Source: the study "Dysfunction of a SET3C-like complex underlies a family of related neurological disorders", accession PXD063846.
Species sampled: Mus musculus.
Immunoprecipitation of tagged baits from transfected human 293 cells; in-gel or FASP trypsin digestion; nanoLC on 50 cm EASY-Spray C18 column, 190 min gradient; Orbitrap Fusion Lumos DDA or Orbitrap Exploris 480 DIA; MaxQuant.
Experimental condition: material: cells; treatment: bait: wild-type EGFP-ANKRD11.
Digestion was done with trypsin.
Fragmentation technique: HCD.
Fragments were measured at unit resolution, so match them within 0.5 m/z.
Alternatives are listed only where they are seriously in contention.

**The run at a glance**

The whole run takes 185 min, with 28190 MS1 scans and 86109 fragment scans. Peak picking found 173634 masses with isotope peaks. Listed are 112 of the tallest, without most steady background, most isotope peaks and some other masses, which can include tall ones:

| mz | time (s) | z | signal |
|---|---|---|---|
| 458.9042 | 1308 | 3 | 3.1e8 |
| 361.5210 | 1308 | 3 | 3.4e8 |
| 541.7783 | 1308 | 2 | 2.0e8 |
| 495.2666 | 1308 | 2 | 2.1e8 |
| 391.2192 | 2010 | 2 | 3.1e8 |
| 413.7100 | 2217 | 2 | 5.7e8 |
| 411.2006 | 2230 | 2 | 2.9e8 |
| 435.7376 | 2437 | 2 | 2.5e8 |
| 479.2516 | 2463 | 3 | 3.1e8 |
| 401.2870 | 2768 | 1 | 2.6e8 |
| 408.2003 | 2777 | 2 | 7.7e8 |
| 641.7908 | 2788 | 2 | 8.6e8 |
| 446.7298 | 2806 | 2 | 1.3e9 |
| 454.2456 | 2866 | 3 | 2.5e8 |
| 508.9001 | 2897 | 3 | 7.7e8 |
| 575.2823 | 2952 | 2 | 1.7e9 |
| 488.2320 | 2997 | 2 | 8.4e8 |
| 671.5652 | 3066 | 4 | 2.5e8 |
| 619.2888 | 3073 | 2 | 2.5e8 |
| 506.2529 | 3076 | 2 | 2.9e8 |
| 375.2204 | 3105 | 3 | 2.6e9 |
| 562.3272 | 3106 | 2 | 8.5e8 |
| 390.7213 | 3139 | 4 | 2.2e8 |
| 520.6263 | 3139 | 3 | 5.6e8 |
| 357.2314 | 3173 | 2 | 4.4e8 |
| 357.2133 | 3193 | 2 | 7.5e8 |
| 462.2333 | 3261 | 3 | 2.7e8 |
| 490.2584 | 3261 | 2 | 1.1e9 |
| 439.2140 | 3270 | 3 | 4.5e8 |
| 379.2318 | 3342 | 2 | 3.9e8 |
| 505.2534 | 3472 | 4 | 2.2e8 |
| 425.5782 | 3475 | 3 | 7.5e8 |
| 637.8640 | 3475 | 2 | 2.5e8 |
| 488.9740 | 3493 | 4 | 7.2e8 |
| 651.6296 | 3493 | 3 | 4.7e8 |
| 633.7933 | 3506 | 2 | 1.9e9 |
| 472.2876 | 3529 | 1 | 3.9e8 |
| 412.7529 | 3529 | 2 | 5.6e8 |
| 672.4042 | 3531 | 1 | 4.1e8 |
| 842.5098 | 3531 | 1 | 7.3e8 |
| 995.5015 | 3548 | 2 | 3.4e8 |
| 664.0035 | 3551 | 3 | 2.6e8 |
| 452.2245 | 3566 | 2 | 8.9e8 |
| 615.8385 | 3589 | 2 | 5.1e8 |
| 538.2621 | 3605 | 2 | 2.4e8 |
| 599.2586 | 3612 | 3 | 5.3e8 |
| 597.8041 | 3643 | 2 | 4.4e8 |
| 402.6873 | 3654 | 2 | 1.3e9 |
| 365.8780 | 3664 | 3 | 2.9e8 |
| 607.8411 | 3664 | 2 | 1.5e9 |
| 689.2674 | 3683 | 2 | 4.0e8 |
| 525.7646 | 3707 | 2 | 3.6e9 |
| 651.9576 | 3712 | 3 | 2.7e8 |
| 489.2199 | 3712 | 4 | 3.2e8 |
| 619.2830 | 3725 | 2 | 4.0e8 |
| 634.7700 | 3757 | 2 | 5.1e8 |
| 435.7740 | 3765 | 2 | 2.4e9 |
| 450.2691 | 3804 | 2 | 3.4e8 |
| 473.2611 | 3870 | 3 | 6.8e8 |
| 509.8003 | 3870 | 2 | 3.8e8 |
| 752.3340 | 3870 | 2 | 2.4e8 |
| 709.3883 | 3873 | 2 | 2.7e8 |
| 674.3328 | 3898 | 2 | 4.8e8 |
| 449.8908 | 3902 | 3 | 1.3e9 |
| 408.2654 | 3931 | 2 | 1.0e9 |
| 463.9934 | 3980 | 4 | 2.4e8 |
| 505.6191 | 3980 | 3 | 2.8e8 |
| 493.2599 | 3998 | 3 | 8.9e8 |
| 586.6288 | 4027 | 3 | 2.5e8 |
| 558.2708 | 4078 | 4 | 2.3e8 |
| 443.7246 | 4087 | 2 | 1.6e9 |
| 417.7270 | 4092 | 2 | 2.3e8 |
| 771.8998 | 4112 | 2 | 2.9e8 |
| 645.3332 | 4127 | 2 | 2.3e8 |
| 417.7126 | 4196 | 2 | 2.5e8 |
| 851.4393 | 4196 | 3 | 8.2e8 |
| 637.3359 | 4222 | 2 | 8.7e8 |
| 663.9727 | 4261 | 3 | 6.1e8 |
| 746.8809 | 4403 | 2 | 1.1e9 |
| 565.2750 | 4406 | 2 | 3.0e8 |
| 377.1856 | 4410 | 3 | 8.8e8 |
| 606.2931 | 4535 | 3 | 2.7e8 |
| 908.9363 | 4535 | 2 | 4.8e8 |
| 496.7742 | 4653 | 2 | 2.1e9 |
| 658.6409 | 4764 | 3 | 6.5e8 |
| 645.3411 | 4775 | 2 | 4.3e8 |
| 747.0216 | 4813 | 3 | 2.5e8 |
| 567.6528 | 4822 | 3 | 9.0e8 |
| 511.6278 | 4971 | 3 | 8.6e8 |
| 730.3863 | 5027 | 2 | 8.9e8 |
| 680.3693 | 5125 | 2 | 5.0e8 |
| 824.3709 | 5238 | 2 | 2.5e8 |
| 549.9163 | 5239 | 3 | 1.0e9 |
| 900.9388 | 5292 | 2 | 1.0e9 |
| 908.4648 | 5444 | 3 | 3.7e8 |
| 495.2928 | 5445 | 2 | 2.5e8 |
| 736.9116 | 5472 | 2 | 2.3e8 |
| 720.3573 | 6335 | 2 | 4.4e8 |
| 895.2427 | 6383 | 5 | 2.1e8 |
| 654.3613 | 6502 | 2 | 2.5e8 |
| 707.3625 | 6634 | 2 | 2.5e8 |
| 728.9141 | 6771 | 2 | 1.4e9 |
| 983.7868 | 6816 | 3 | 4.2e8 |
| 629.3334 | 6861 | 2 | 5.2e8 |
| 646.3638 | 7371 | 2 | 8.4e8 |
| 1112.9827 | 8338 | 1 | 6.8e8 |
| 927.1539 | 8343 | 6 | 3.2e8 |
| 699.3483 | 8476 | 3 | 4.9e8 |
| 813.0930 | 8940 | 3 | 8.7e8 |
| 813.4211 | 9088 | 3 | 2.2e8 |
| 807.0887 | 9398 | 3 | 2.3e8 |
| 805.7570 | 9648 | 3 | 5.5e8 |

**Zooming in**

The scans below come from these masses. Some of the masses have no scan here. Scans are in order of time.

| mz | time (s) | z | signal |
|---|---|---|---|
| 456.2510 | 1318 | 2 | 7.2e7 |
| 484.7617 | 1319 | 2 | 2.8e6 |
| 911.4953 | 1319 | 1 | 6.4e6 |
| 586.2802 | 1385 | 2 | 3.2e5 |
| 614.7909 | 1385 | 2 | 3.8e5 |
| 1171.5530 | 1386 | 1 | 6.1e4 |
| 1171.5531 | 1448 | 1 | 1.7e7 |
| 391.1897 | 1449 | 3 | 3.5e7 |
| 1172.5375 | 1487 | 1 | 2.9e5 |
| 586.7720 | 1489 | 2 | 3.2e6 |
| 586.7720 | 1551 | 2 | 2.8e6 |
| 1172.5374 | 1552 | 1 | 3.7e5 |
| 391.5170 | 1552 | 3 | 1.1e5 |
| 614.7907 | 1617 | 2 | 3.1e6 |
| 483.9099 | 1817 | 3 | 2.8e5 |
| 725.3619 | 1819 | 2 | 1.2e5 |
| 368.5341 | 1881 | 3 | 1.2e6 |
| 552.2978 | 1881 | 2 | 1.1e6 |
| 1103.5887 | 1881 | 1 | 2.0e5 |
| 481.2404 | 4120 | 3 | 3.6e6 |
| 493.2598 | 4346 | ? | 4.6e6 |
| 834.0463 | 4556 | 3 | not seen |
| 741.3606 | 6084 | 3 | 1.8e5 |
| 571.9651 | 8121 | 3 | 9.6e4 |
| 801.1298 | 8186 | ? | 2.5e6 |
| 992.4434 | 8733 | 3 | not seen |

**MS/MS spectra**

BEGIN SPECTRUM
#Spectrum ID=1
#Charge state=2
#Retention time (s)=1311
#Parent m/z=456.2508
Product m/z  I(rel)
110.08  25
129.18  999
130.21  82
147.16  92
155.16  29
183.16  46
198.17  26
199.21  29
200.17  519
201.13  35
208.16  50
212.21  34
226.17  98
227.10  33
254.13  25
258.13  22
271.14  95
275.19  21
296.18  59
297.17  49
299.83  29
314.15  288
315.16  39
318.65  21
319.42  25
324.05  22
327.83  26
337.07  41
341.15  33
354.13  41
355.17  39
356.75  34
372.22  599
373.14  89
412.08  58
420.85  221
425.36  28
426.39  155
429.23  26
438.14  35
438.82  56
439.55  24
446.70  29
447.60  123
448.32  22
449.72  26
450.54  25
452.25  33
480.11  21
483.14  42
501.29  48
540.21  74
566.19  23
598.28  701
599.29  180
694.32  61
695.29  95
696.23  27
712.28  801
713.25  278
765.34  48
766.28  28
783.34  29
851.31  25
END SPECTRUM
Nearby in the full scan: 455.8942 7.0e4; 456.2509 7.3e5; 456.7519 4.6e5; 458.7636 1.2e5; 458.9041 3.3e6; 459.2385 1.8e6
Candidate sequences:
- AKNPEPQK (0.99)
Ion assignments: y1 +K at 147.16 | y2 +Q at 275.19 | y3 +P at 372.22 | y4 +E at 501.29 | y5 +P at 598.28 | y6 +N at 712.28 | y7^2 +K at 420.85 | b2 +AK at 200.17 | b3 +N at 314.15 | b5 +PE at 540.21 | b5^2 at 271.14 | b7 +PQ at 765.34 | y1-H2O at 129.18 | y2-NH3 at 258.13 | y6-H2O at 694.32 | y6-NH3 at 695.29 | b2-NH3 at 183.16 | b3-H2O at 296.18 | y3 M+1 at 373.14 | y5 M+1 at 599.29 | y6-NH3 M+1 at 696.23 | y6 M+1 at 713.25 | b7 M+1 at 766.28

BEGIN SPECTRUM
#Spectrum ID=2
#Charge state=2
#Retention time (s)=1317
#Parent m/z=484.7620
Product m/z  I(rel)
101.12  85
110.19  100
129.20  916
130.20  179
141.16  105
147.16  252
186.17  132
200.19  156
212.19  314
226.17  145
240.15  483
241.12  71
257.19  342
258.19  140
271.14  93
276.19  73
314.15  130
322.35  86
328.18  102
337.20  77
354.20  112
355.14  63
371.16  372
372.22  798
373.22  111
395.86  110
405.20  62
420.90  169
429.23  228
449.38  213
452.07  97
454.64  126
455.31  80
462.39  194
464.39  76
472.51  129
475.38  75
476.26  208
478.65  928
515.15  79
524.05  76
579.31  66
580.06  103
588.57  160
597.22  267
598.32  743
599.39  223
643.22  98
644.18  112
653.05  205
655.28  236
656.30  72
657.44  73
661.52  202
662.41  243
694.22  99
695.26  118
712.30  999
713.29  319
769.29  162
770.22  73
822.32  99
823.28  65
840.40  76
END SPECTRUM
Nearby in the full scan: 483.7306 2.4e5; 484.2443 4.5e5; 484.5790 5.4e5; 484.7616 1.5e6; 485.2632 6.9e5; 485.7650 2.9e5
Relative to scan 1, this peptide measures about 57.02 Da heavier. The peaks in common include scan 1's y1, y3, y5, y6 and y7^2. Shifted by that mass: scan 1's b2 to 257.19, b3 to 371.16, b5 to 597.22, b7 to 822.32.
Candidate sequences:
- (cam)-AKNPEPQK (0.65)
- AK(cam)NPEPQK (0.20)
- none of these (0.15)
Localization is not certain.
Ion assignments (best match): y1 +K at 147.16 | y3 +PQ at 372.22 | y5 +PE at 598.32 | y6 +N at 712.30 | y7 +K at 840.40 | y7^2 at 420.90 | b2 +(cam)-AK at 257.19 | b3 +N at 371.16 | b5 +PE at 597.22 | b7 +PQ at 822.32 | b2-NH3 at 240.15 | b5-H2O at 579.31 | a1 at 101.12 | b3-NH3 or y3-H2O at 354.20 | y3 M+1 at 373.22 | y5 M+1 at 599.39 | y6 M+1 at 713.29 | b7 M+1 at 823.28

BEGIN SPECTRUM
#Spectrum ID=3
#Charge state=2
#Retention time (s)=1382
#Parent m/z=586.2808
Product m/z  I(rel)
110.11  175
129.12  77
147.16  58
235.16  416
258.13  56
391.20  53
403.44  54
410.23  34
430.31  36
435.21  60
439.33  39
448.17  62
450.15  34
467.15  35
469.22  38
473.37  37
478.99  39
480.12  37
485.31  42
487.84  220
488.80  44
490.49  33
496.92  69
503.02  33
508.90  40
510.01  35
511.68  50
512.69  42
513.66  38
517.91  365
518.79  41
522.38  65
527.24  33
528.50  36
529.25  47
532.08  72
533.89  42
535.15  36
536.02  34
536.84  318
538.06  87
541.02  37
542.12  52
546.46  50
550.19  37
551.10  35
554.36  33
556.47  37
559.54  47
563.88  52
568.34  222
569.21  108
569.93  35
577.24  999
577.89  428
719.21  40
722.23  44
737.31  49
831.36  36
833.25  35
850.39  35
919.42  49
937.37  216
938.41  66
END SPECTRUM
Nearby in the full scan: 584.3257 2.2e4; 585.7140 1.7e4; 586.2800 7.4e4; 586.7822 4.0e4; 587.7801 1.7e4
Candidate sequences:
- HPSQSTVC(cam)QK (0.99)
Ion assignments: y1 +K at 147.16 | y3 +C(cam)Q at 435.21 | y7 at 850.39 | y8 +S at 937.37 | y9^2 +P at 517.91 | b2 +HP at 235.16 | b4 +SQ at 450.15 | b7 +STV at 737.31 | y1-H2O at 129.12 | y2-NH3 at 258.13 | y8-H2O at 919.42 | precursor-H2O^2 at 577.24 | y8 M+1 at 938.41

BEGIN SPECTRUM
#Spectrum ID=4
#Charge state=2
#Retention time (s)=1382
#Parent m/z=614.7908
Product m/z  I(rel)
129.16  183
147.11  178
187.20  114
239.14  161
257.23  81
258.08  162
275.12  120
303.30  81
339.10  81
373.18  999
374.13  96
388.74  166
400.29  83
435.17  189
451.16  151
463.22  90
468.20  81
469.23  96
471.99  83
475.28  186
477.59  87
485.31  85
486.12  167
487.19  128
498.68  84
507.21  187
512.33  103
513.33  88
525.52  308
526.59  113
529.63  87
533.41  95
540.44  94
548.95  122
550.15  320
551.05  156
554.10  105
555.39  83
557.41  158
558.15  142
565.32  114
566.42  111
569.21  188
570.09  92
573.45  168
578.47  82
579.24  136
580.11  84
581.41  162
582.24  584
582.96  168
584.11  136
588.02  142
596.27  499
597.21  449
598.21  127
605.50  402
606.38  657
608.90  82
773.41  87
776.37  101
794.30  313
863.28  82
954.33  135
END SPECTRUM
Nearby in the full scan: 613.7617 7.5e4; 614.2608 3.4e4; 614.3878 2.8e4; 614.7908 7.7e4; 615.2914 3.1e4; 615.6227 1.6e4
Candidate sequences:
- H(cam)PSQSTVC(cam)QK (0.25)
- (cam)-HPSQSTVC(cam)QK (0.20)
- none of these (0.55)
Localization is not certain.
Ion assignments (best match): y1 +K at 147.11 | y2 +Q at 275.12 | y3 +C(cam) at 435.17 | b4 at 507.21 | b7 +STV at 794.30 | b8 +C(cam) at 954.33 | y2-H2O at 257.23 | y2-NH3 at 258.08 | b7-H2O at 776.37 | precursor-H2O^2 at 605.50

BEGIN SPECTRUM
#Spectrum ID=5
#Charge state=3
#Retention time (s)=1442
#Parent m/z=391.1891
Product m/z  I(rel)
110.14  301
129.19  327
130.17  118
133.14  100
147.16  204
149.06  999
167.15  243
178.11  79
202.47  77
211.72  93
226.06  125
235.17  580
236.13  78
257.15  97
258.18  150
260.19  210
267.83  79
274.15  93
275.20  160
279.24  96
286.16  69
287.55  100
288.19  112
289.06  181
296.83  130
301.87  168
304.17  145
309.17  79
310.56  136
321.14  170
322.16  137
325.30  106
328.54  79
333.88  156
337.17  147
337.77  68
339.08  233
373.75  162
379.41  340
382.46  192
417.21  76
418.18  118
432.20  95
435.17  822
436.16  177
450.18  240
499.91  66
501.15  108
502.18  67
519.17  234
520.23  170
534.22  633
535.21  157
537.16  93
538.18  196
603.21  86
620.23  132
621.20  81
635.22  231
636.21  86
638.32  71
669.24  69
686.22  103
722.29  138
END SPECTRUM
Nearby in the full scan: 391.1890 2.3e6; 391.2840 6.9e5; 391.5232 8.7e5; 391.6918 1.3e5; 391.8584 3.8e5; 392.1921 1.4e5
Same neutral mass as scan 3, in a different charge state. The peaks in common include that scan's b2, b4, y1 and y3.
Candidate sequences:
- HPSQSTVC(cam)QK (0.99)
Ion assignments: y1 +K at 147.16 | y2 +Q at 275.20 | y3 +C(cam) at 435.17 | y4 +V at 534.22 | y4^2 at 267.83 | y5 +T at 635.22 | y6 +S at 722.29 | b2 +HP at 235.17 | b4 +SQ at 450.18 | b5 +S at 537.16 | b6 +T at 638.32 | y1-H2O at 129.19 | y2-H2O at 257.15 | y3-NH3 at 418.18 | y5-H2O^2 at 309.17 | b3-H2O at 304.17 | b4-H2O at 432.20 | H immonium at 110.14 | y3 M+1 at 436.16 | y4 M+1 at 535.21 | y5 M+1 at 636.21

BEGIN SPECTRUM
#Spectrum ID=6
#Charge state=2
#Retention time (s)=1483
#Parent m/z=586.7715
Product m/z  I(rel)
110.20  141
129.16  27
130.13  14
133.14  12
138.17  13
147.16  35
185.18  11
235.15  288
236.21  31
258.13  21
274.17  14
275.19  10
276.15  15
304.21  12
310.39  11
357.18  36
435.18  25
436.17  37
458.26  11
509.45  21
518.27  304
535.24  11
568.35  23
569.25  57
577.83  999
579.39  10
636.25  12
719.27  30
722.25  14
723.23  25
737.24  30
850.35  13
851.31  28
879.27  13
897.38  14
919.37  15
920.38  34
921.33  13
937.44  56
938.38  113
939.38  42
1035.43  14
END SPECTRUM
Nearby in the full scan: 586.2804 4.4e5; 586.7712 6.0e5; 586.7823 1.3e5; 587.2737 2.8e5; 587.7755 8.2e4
Against scan 3, the neutral mass is about 0.98 Da heavier. Shared peaks include scan 3's b2, b7, y1 and y9^2.
Candidate sequences:
- HPSQSTVC(cam)Q(deam)K (0.99)
Ion assignments: y1 +K at 147.16 | y2 +Q(deam) at 276.15 | y3 +C(cam) at 436.17 | y4 +V at 535.24 | y6 +ST at 723.23 | y7 +Q at 851.31 | y8 +S at 938.38 | y9^2 +P at 518.27 | b2 +HP at 235.15 | b7 at 737.24 | b8 +C(cam) at 897.38 | y1-H2O at 129.16 | y2-H2O at 258.13 | y8-H2O at 920.38 | b7-H2O at 719.27 | precursor-H2O^2 at 577.83 | y8 M+1 at 939.38

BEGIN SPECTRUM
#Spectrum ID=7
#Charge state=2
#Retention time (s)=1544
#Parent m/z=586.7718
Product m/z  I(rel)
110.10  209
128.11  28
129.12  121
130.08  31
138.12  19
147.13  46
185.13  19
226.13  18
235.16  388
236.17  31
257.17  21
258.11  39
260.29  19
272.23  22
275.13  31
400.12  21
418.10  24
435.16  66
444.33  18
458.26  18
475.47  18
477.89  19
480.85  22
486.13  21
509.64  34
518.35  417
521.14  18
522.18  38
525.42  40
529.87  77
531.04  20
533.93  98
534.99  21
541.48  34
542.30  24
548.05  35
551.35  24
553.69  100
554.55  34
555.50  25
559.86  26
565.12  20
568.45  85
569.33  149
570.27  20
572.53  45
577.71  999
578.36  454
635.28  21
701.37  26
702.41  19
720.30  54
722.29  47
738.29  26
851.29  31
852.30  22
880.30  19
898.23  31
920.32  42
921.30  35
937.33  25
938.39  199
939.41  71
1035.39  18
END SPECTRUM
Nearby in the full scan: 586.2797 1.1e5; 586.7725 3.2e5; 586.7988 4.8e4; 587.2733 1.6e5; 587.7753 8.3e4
The same precursor as scan 6. A modification may sit on another residue here, which would move the fragments between the two sites. The peaks in common include that scan's b2, y1, y7, y8 and y9^2.
Candidate sequences:
- HPSQ(deam)STVC(cam)QK (0.98)
Ion assignments: y1 +K at 147.13 | y2 +Q at 275.13 | y3 +C(cam) at 435.16 | y5 +TV at 635.28 | y6 +S at 722.29 | y7 +Q(deam) at 851.29 | y8 +S at 938.39 | y9^2 +P at 518.35 | b2 +HP at 235.16 | b7 at 738.29 | b8 +C(cam) at 898.23 | y1-H2O at 129.12 | y2-H2O at 257.17 | y2-NH3 at 258.11 | y3-NH3 at 418.10 | y8-H2O at 920.32 | b5-NH3 at 521.14 | b7-H2O at 720.30 | b8-H2O at 880.30 | precursor-H2O^2 at 577.71 | y7 M+1 at 852.30 | y8 M+1 at 939.41

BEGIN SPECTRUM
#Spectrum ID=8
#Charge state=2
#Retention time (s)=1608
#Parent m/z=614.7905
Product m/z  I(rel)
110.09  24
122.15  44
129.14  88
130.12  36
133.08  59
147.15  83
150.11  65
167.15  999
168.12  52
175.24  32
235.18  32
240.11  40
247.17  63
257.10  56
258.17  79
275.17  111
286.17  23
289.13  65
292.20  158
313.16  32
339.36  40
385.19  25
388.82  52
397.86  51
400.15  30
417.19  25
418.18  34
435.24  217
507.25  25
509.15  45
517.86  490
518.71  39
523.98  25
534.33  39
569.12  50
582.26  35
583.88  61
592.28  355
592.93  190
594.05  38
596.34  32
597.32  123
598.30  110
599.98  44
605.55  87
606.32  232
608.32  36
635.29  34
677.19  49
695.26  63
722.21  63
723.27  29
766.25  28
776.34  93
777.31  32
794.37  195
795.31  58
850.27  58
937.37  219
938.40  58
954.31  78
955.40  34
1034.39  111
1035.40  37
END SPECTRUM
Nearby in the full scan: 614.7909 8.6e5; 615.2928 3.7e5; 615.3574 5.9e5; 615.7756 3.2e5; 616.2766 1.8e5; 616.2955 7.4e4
Compared with scan 3, this peptide measures about 57.02 Da heavier. Shared peaks include that scan's y1, y3, y7, y8 and y9^2. Shifted by that mass: that scan's b2 to 292.20, b4 to 507.25, b7 to 794.37.
Candidate sequences:
- H(cam)PSQSTVC(cam)QK (0.70)
- (cam)-HPSQSTVC(cam)QK (0.20)
Localization is not certain.
Ion assignments (best match): y1 +K at 147.15 | y2 +Q at 275.17 | y3 +C(cam) at 435.24 | y4 +V at 534.33 | y5 +T at 635.29 | y6 +S at 722.21 | y7 +Q at 850.27 | y8 +S at 937.37 | y9 +P at 1034.39 | y9^2 at 517.86 | b2 +H(cam)P at 292.20 | b4 +SQ at 507.25 | b6 +ST at 695.26 | b7 +V at 794.37 | b8 +C(cam) at 954.31 | y1-H2O at 129.14 | y2-H2O at 257.10 | y2-NH3 at 258.17 | y3-NH3 at 418.18 | b6-H2O at 677.19 | b7-H2O at 776.34 | a1 at 167.15 | precursor-H2O^2 at 605.55 | y6 M+1 at 723.27 | b7 M+1 at 795.31 | y8 M+1 at 938.40 | b8 M+1 at 955.40 | y9 M+1 at 1035.40

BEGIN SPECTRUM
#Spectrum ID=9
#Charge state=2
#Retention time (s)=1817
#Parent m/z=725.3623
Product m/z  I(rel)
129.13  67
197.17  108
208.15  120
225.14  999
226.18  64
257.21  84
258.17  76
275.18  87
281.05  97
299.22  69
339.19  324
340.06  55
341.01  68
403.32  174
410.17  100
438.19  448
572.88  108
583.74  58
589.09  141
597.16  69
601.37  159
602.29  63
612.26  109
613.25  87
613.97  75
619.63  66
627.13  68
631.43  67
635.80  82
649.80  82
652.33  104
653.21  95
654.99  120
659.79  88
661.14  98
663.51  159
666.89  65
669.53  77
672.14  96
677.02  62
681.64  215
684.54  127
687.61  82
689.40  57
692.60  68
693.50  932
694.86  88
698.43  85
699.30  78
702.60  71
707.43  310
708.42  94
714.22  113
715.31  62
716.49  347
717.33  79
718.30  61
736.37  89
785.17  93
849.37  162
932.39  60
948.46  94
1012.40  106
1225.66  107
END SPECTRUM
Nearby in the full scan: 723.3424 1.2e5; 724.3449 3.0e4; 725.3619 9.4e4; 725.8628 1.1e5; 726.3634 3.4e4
Candidate sequences:
- SHNVYIM(ox)ADKQK (0.99)
Ion assignments: y2 +QK at 275.18 | y3 +K at 403.32 | y5 +AD at 589.09 | y6 +M(ox) at 736.37 | y7 +I at 849.37 | y8 +Y at 1012.40 | y10 +NV at 1225.66 | b2 +SH at 225.14 | b3 +N at 339.19 | b4 +V at 438.19 | b5 +Y at 601.37 | b6 +I at 714.22 | b8 +M(ox)A at 932.39 | b11^2 +DKQ at 652.33 | y1-H2O at 129.13 | y2-H2O at 257.21 | a2 at 197.17 | a4 at 410.17 | precursor-H2O^2 at 716.49 | b5 M+1 at 602.29 | b6 M+1 at 715.31

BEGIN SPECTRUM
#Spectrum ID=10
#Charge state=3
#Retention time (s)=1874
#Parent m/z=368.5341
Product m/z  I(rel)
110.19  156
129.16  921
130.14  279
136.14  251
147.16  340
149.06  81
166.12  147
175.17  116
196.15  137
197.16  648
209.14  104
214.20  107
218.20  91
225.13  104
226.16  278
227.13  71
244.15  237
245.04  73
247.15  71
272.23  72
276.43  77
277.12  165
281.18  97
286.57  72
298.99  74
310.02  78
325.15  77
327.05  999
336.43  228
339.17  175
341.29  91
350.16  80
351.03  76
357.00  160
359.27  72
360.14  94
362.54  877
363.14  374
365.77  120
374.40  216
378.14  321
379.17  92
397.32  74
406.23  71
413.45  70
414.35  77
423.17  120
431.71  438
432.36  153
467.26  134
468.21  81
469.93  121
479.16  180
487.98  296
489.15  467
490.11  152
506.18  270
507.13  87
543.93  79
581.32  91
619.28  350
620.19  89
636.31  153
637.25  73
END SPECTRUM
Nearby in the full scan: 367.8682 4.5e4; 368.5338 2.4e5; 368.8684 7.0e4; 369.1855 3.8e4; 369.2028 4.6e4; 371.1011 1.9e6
Candidate sequences:
- QIDKIQC(cam)AK (0.99)
Ion assignments: y1 +K at 147.16 | y2 +A at 218.20 | y3 +C(cam) at 378.14 | y4 +Q at 506.18 | y5 +I at 619.28 | y6^2 +K at 374.40 | y7^2 +D at 431.71 | y1-H2O at 129.16 | y3-H2O at 360.14 | b2-NH3 at 225.13 | b3-H2O at 339.17 | b4-H2O at 467.26 | a2 at 214.20 | b8^2 or y8-H2O^2 at 479.16 | precursor-H2O^3 at 362.54 | y3 M+1 at 379.17 | y4 M+1 at 507.13 | y5 M+1 at 620.19

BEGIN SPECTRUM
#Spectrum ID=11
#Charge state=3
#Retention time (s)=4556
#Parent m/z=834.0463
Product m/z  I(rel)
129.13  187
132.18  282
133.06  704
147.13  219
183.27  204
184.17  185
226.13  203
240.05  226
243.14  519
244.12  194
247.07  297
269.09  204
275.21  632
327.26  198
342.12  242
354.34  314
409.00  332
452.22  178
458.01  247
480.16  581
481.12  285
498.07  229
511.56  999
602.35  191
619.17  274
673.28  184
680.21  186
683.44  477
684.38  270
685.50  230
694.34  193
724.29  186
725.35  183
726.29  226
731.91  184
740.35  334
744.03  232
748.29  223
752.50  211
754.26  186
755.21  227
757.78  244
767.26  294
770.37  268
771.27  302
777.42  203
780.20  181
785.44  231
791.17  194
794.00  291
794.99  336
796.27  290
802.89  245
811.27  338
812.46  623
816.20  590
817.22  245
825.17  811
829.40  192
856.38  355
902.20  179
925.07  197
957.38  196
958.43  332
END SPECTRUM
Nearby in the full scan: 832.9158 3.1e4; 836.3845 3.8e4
Candidate sequences: none found

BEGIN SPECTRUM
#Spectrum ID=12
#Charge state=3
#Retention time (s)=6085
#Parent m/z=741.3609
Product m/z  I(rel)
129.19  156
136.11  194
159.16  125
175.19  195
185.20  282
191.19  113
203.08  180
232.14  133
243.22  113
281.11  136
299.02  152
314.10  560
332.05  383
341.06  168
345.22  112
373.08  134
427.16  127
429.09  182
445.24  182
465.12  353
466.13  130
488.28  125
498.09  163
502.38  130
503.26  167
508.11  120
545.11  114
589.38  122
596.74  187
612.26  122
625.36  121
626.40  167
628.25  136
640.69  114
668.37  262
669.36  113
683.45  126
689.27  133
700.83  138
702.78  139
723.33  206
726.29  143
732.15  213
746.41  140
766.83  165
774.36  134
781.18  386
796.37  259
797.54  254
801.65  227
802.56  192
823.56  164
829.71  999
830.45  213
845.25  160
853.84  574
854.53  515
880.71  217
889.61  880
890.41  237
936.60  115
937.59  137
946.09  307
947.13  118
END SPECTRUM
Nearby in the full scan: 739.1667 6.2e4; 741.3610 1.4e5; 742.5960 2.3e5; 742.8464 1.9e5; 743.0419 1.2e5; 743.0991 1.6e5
Candidate sequences:
- DSELASQNK(cam)PLWQC(cam)YLGR (0.70)
- none of these (0.30)
Ion assignments: y1 +R at 175.19 | y2 +G at 232.14 | y3 +L at 345.22 | y5 +C(cam)Y at 668.37 | y6 +Q at 796.37 | y9^2 +PLW at 596.74 | y11^2 +NK(cam) at 746.41 | y13^2 +SQ at 853.84 | y14^2 +A at 889.61 | y15^2 +L at 946.09 | b2 +DS at 203.08 | b3 +E at 332.05 | b4 +L at 445.24 | b3-H2O at 314.10 | a5 at 488.28 | Y immonium at 136.11 | W immonium at 159.16 | y5 M+1 at 669.36

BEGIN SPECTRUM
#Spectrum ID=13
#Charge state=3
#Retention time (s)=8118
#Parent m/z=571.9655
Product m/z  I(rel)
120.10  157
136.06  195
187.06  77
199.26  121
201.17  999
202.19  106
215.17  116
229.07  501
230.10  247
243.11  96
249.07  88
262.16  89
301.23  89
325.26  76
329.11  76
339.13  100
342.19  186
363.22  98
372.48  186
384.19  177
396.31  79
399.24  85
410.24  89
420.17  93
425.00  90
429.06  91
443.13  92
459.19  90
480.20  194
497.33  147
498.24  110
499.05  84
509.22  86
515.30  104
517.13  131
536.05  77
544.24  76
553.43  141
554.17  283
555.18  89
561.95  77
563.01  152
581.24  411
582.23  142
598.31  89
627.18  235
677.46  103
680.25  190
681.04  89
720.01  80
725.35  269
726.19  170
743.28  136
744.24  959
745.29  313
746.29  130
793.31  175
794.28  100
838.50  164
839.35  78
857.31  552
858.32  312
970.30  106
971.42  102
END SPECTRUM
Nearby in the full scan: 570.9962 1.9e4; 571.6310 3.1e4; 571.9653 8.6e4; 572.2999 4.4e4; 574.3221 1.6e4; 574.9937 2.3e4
Candidate sequences:
- DLITQATLLYTM(ox)ADK as its M+1 isotope (0.99)
Ion assignments: y2 +DK at 262.16 | y4 +M(ox)A at 480.20 | y5 +T at 581.24 | y6 +Y at 744.24 | y7 +L at 857.31 | y9^2 +TL at 536.05 | b2 +DL at 229.07 | b3 +I at 342.19 | b4 +T at 443.13 | b7-H2O at 725.35 | b7-H2O^2 at 363.22 | a2 at 201.17 | y7^2 or b8^2 at 429.06 | b7 or y13^2 at 743.28 | Y immonium at 136.06 | y5 M+1 at 582.23 | y6 M+1 at 745.29 | y7 M+1 at 858.32

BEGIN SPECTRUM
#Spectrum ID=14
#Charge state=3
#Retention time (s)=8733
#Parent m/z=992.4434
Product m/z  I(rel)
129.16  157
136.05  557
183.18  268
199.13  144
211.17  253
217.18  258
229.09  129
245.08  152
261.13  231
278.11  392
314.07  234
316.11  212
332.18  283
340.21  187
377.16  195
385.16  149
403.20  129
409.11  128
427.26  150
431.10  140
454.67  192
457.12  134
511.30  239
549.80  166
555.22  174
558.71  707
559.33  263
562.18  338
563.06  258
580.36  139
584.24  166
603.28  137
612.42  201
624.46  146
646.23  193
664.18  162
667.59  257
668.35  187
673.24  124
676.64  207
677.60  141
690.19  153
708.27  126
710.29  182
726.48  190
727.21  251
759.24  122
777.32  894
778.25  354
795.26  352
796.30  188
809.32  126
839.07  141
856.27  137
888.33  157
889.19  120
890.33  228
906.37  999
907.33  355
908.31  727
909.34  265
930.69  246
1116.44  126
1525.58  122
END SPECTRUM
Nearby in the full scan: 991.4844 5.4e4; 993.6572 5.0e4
Candidate sequences:
- PFSAC(cam)TMLLDSEVYNMPLESQGDENK (0.99)
Ion assignments: y2 +NK at 261.13 | y5 +GDE at 562.18 | y6 +Q at 690.19 | y7 +S at 777.32 | y8 +E at 906.37 | y10 +PL at 1116.44 | y10^2 at 558.71 | y11^2 +M at 624.46 | b2 +PF at 245.08 | b3 +S at 332.18 | b4 +A at 403.20 | b6 +C(cam)T at 664.18 | b7 +M at 795.26 | b8 +L at 908.31 | b11^2 +LDS at 612.42 | b13^2 +EV at 726.48 | b16^2 +YNM at 930.69 | y1-H2O at 129.16 | y6-NH3 at 673.24 | y7-H2O at 759.24 | y8-H2O at 888.33 | b3-H2O at 314.07 | b4-H2O at 385.16 | b6-H2O at 646.23 | b8-H2O at 890.33 | a2 at 217.18 | Y immonium at 136.05 | y7 M+1 at 778.25 | b7 M+1 at 796.30 | y8 M+1 at 907.33 | b8 M+1 at 909.34

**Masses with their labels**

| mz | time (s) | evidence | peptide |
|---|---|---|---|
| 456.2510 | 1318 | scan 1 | AKNPEPQK |
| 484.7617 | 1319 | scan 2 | (cam)-AKNPEPQK (site uncertain) |
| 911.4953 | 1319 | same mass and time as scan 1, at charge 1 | AKNPEPQK |
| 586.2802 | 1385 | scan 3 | HPSQSTVC(cam)QK |
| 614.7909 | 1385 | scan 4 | H(cam)PSQSTVC(cam)QK (only a guess) |
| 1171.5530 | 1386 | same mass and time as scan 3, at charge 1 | HPSQSTVC(cam)QK |
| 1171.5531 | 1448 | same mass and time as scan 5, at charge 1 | HPSQSTVC(cam)QK |
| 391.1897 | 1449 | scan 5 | HPSQSTVC(cam)QK |
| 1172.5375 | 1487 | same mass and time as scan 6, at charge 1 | HPSQSTVC(cam)Q(deam)K |
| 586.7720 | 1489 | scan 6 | HPSQSTVC(cam)Q(deam)K |
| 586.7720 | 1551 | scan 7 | HPSQ(deam)STVC(cam)QK |
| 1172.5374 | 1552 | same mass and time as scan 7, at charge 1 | HPSQ(deam)STVC(cam)QK |
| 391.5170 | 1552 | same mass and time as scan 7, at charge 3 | HPSQ(deam)STVC(cam)QK |
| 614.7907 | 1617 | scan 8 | H(cam)PSQSTVC(cam)QK (site uncertain) |
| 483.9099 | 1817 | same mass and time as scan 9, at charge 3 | SHNVYIM(ox)ADKQK |
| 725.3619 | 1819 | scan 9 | SHNVYIM(ox)ADKQK |
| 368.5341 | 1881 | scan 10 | QIDKIQC(cam)AK |
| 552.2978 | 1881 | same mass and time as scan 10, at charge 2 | QIDKIQC(cam)AK |
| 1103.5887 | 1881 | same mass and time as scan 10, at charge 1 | QIDKIQC(cam)AK |
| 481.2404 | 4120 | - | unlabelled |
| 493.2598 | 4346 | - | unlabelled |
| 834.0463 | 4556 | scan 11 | unlabelled |
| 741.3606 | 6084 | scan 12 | DSELASQNK(cam)PLWQC(cam)YLGR (uncertain) |
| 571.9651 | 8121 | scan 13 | DLITQATLLYTM(ox)ADK as its M+1 isotope |
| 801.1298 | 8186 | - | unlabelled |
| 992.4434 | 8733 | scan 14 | PFSAC(cam)TMLLDSEVYNMPLESQGDENK |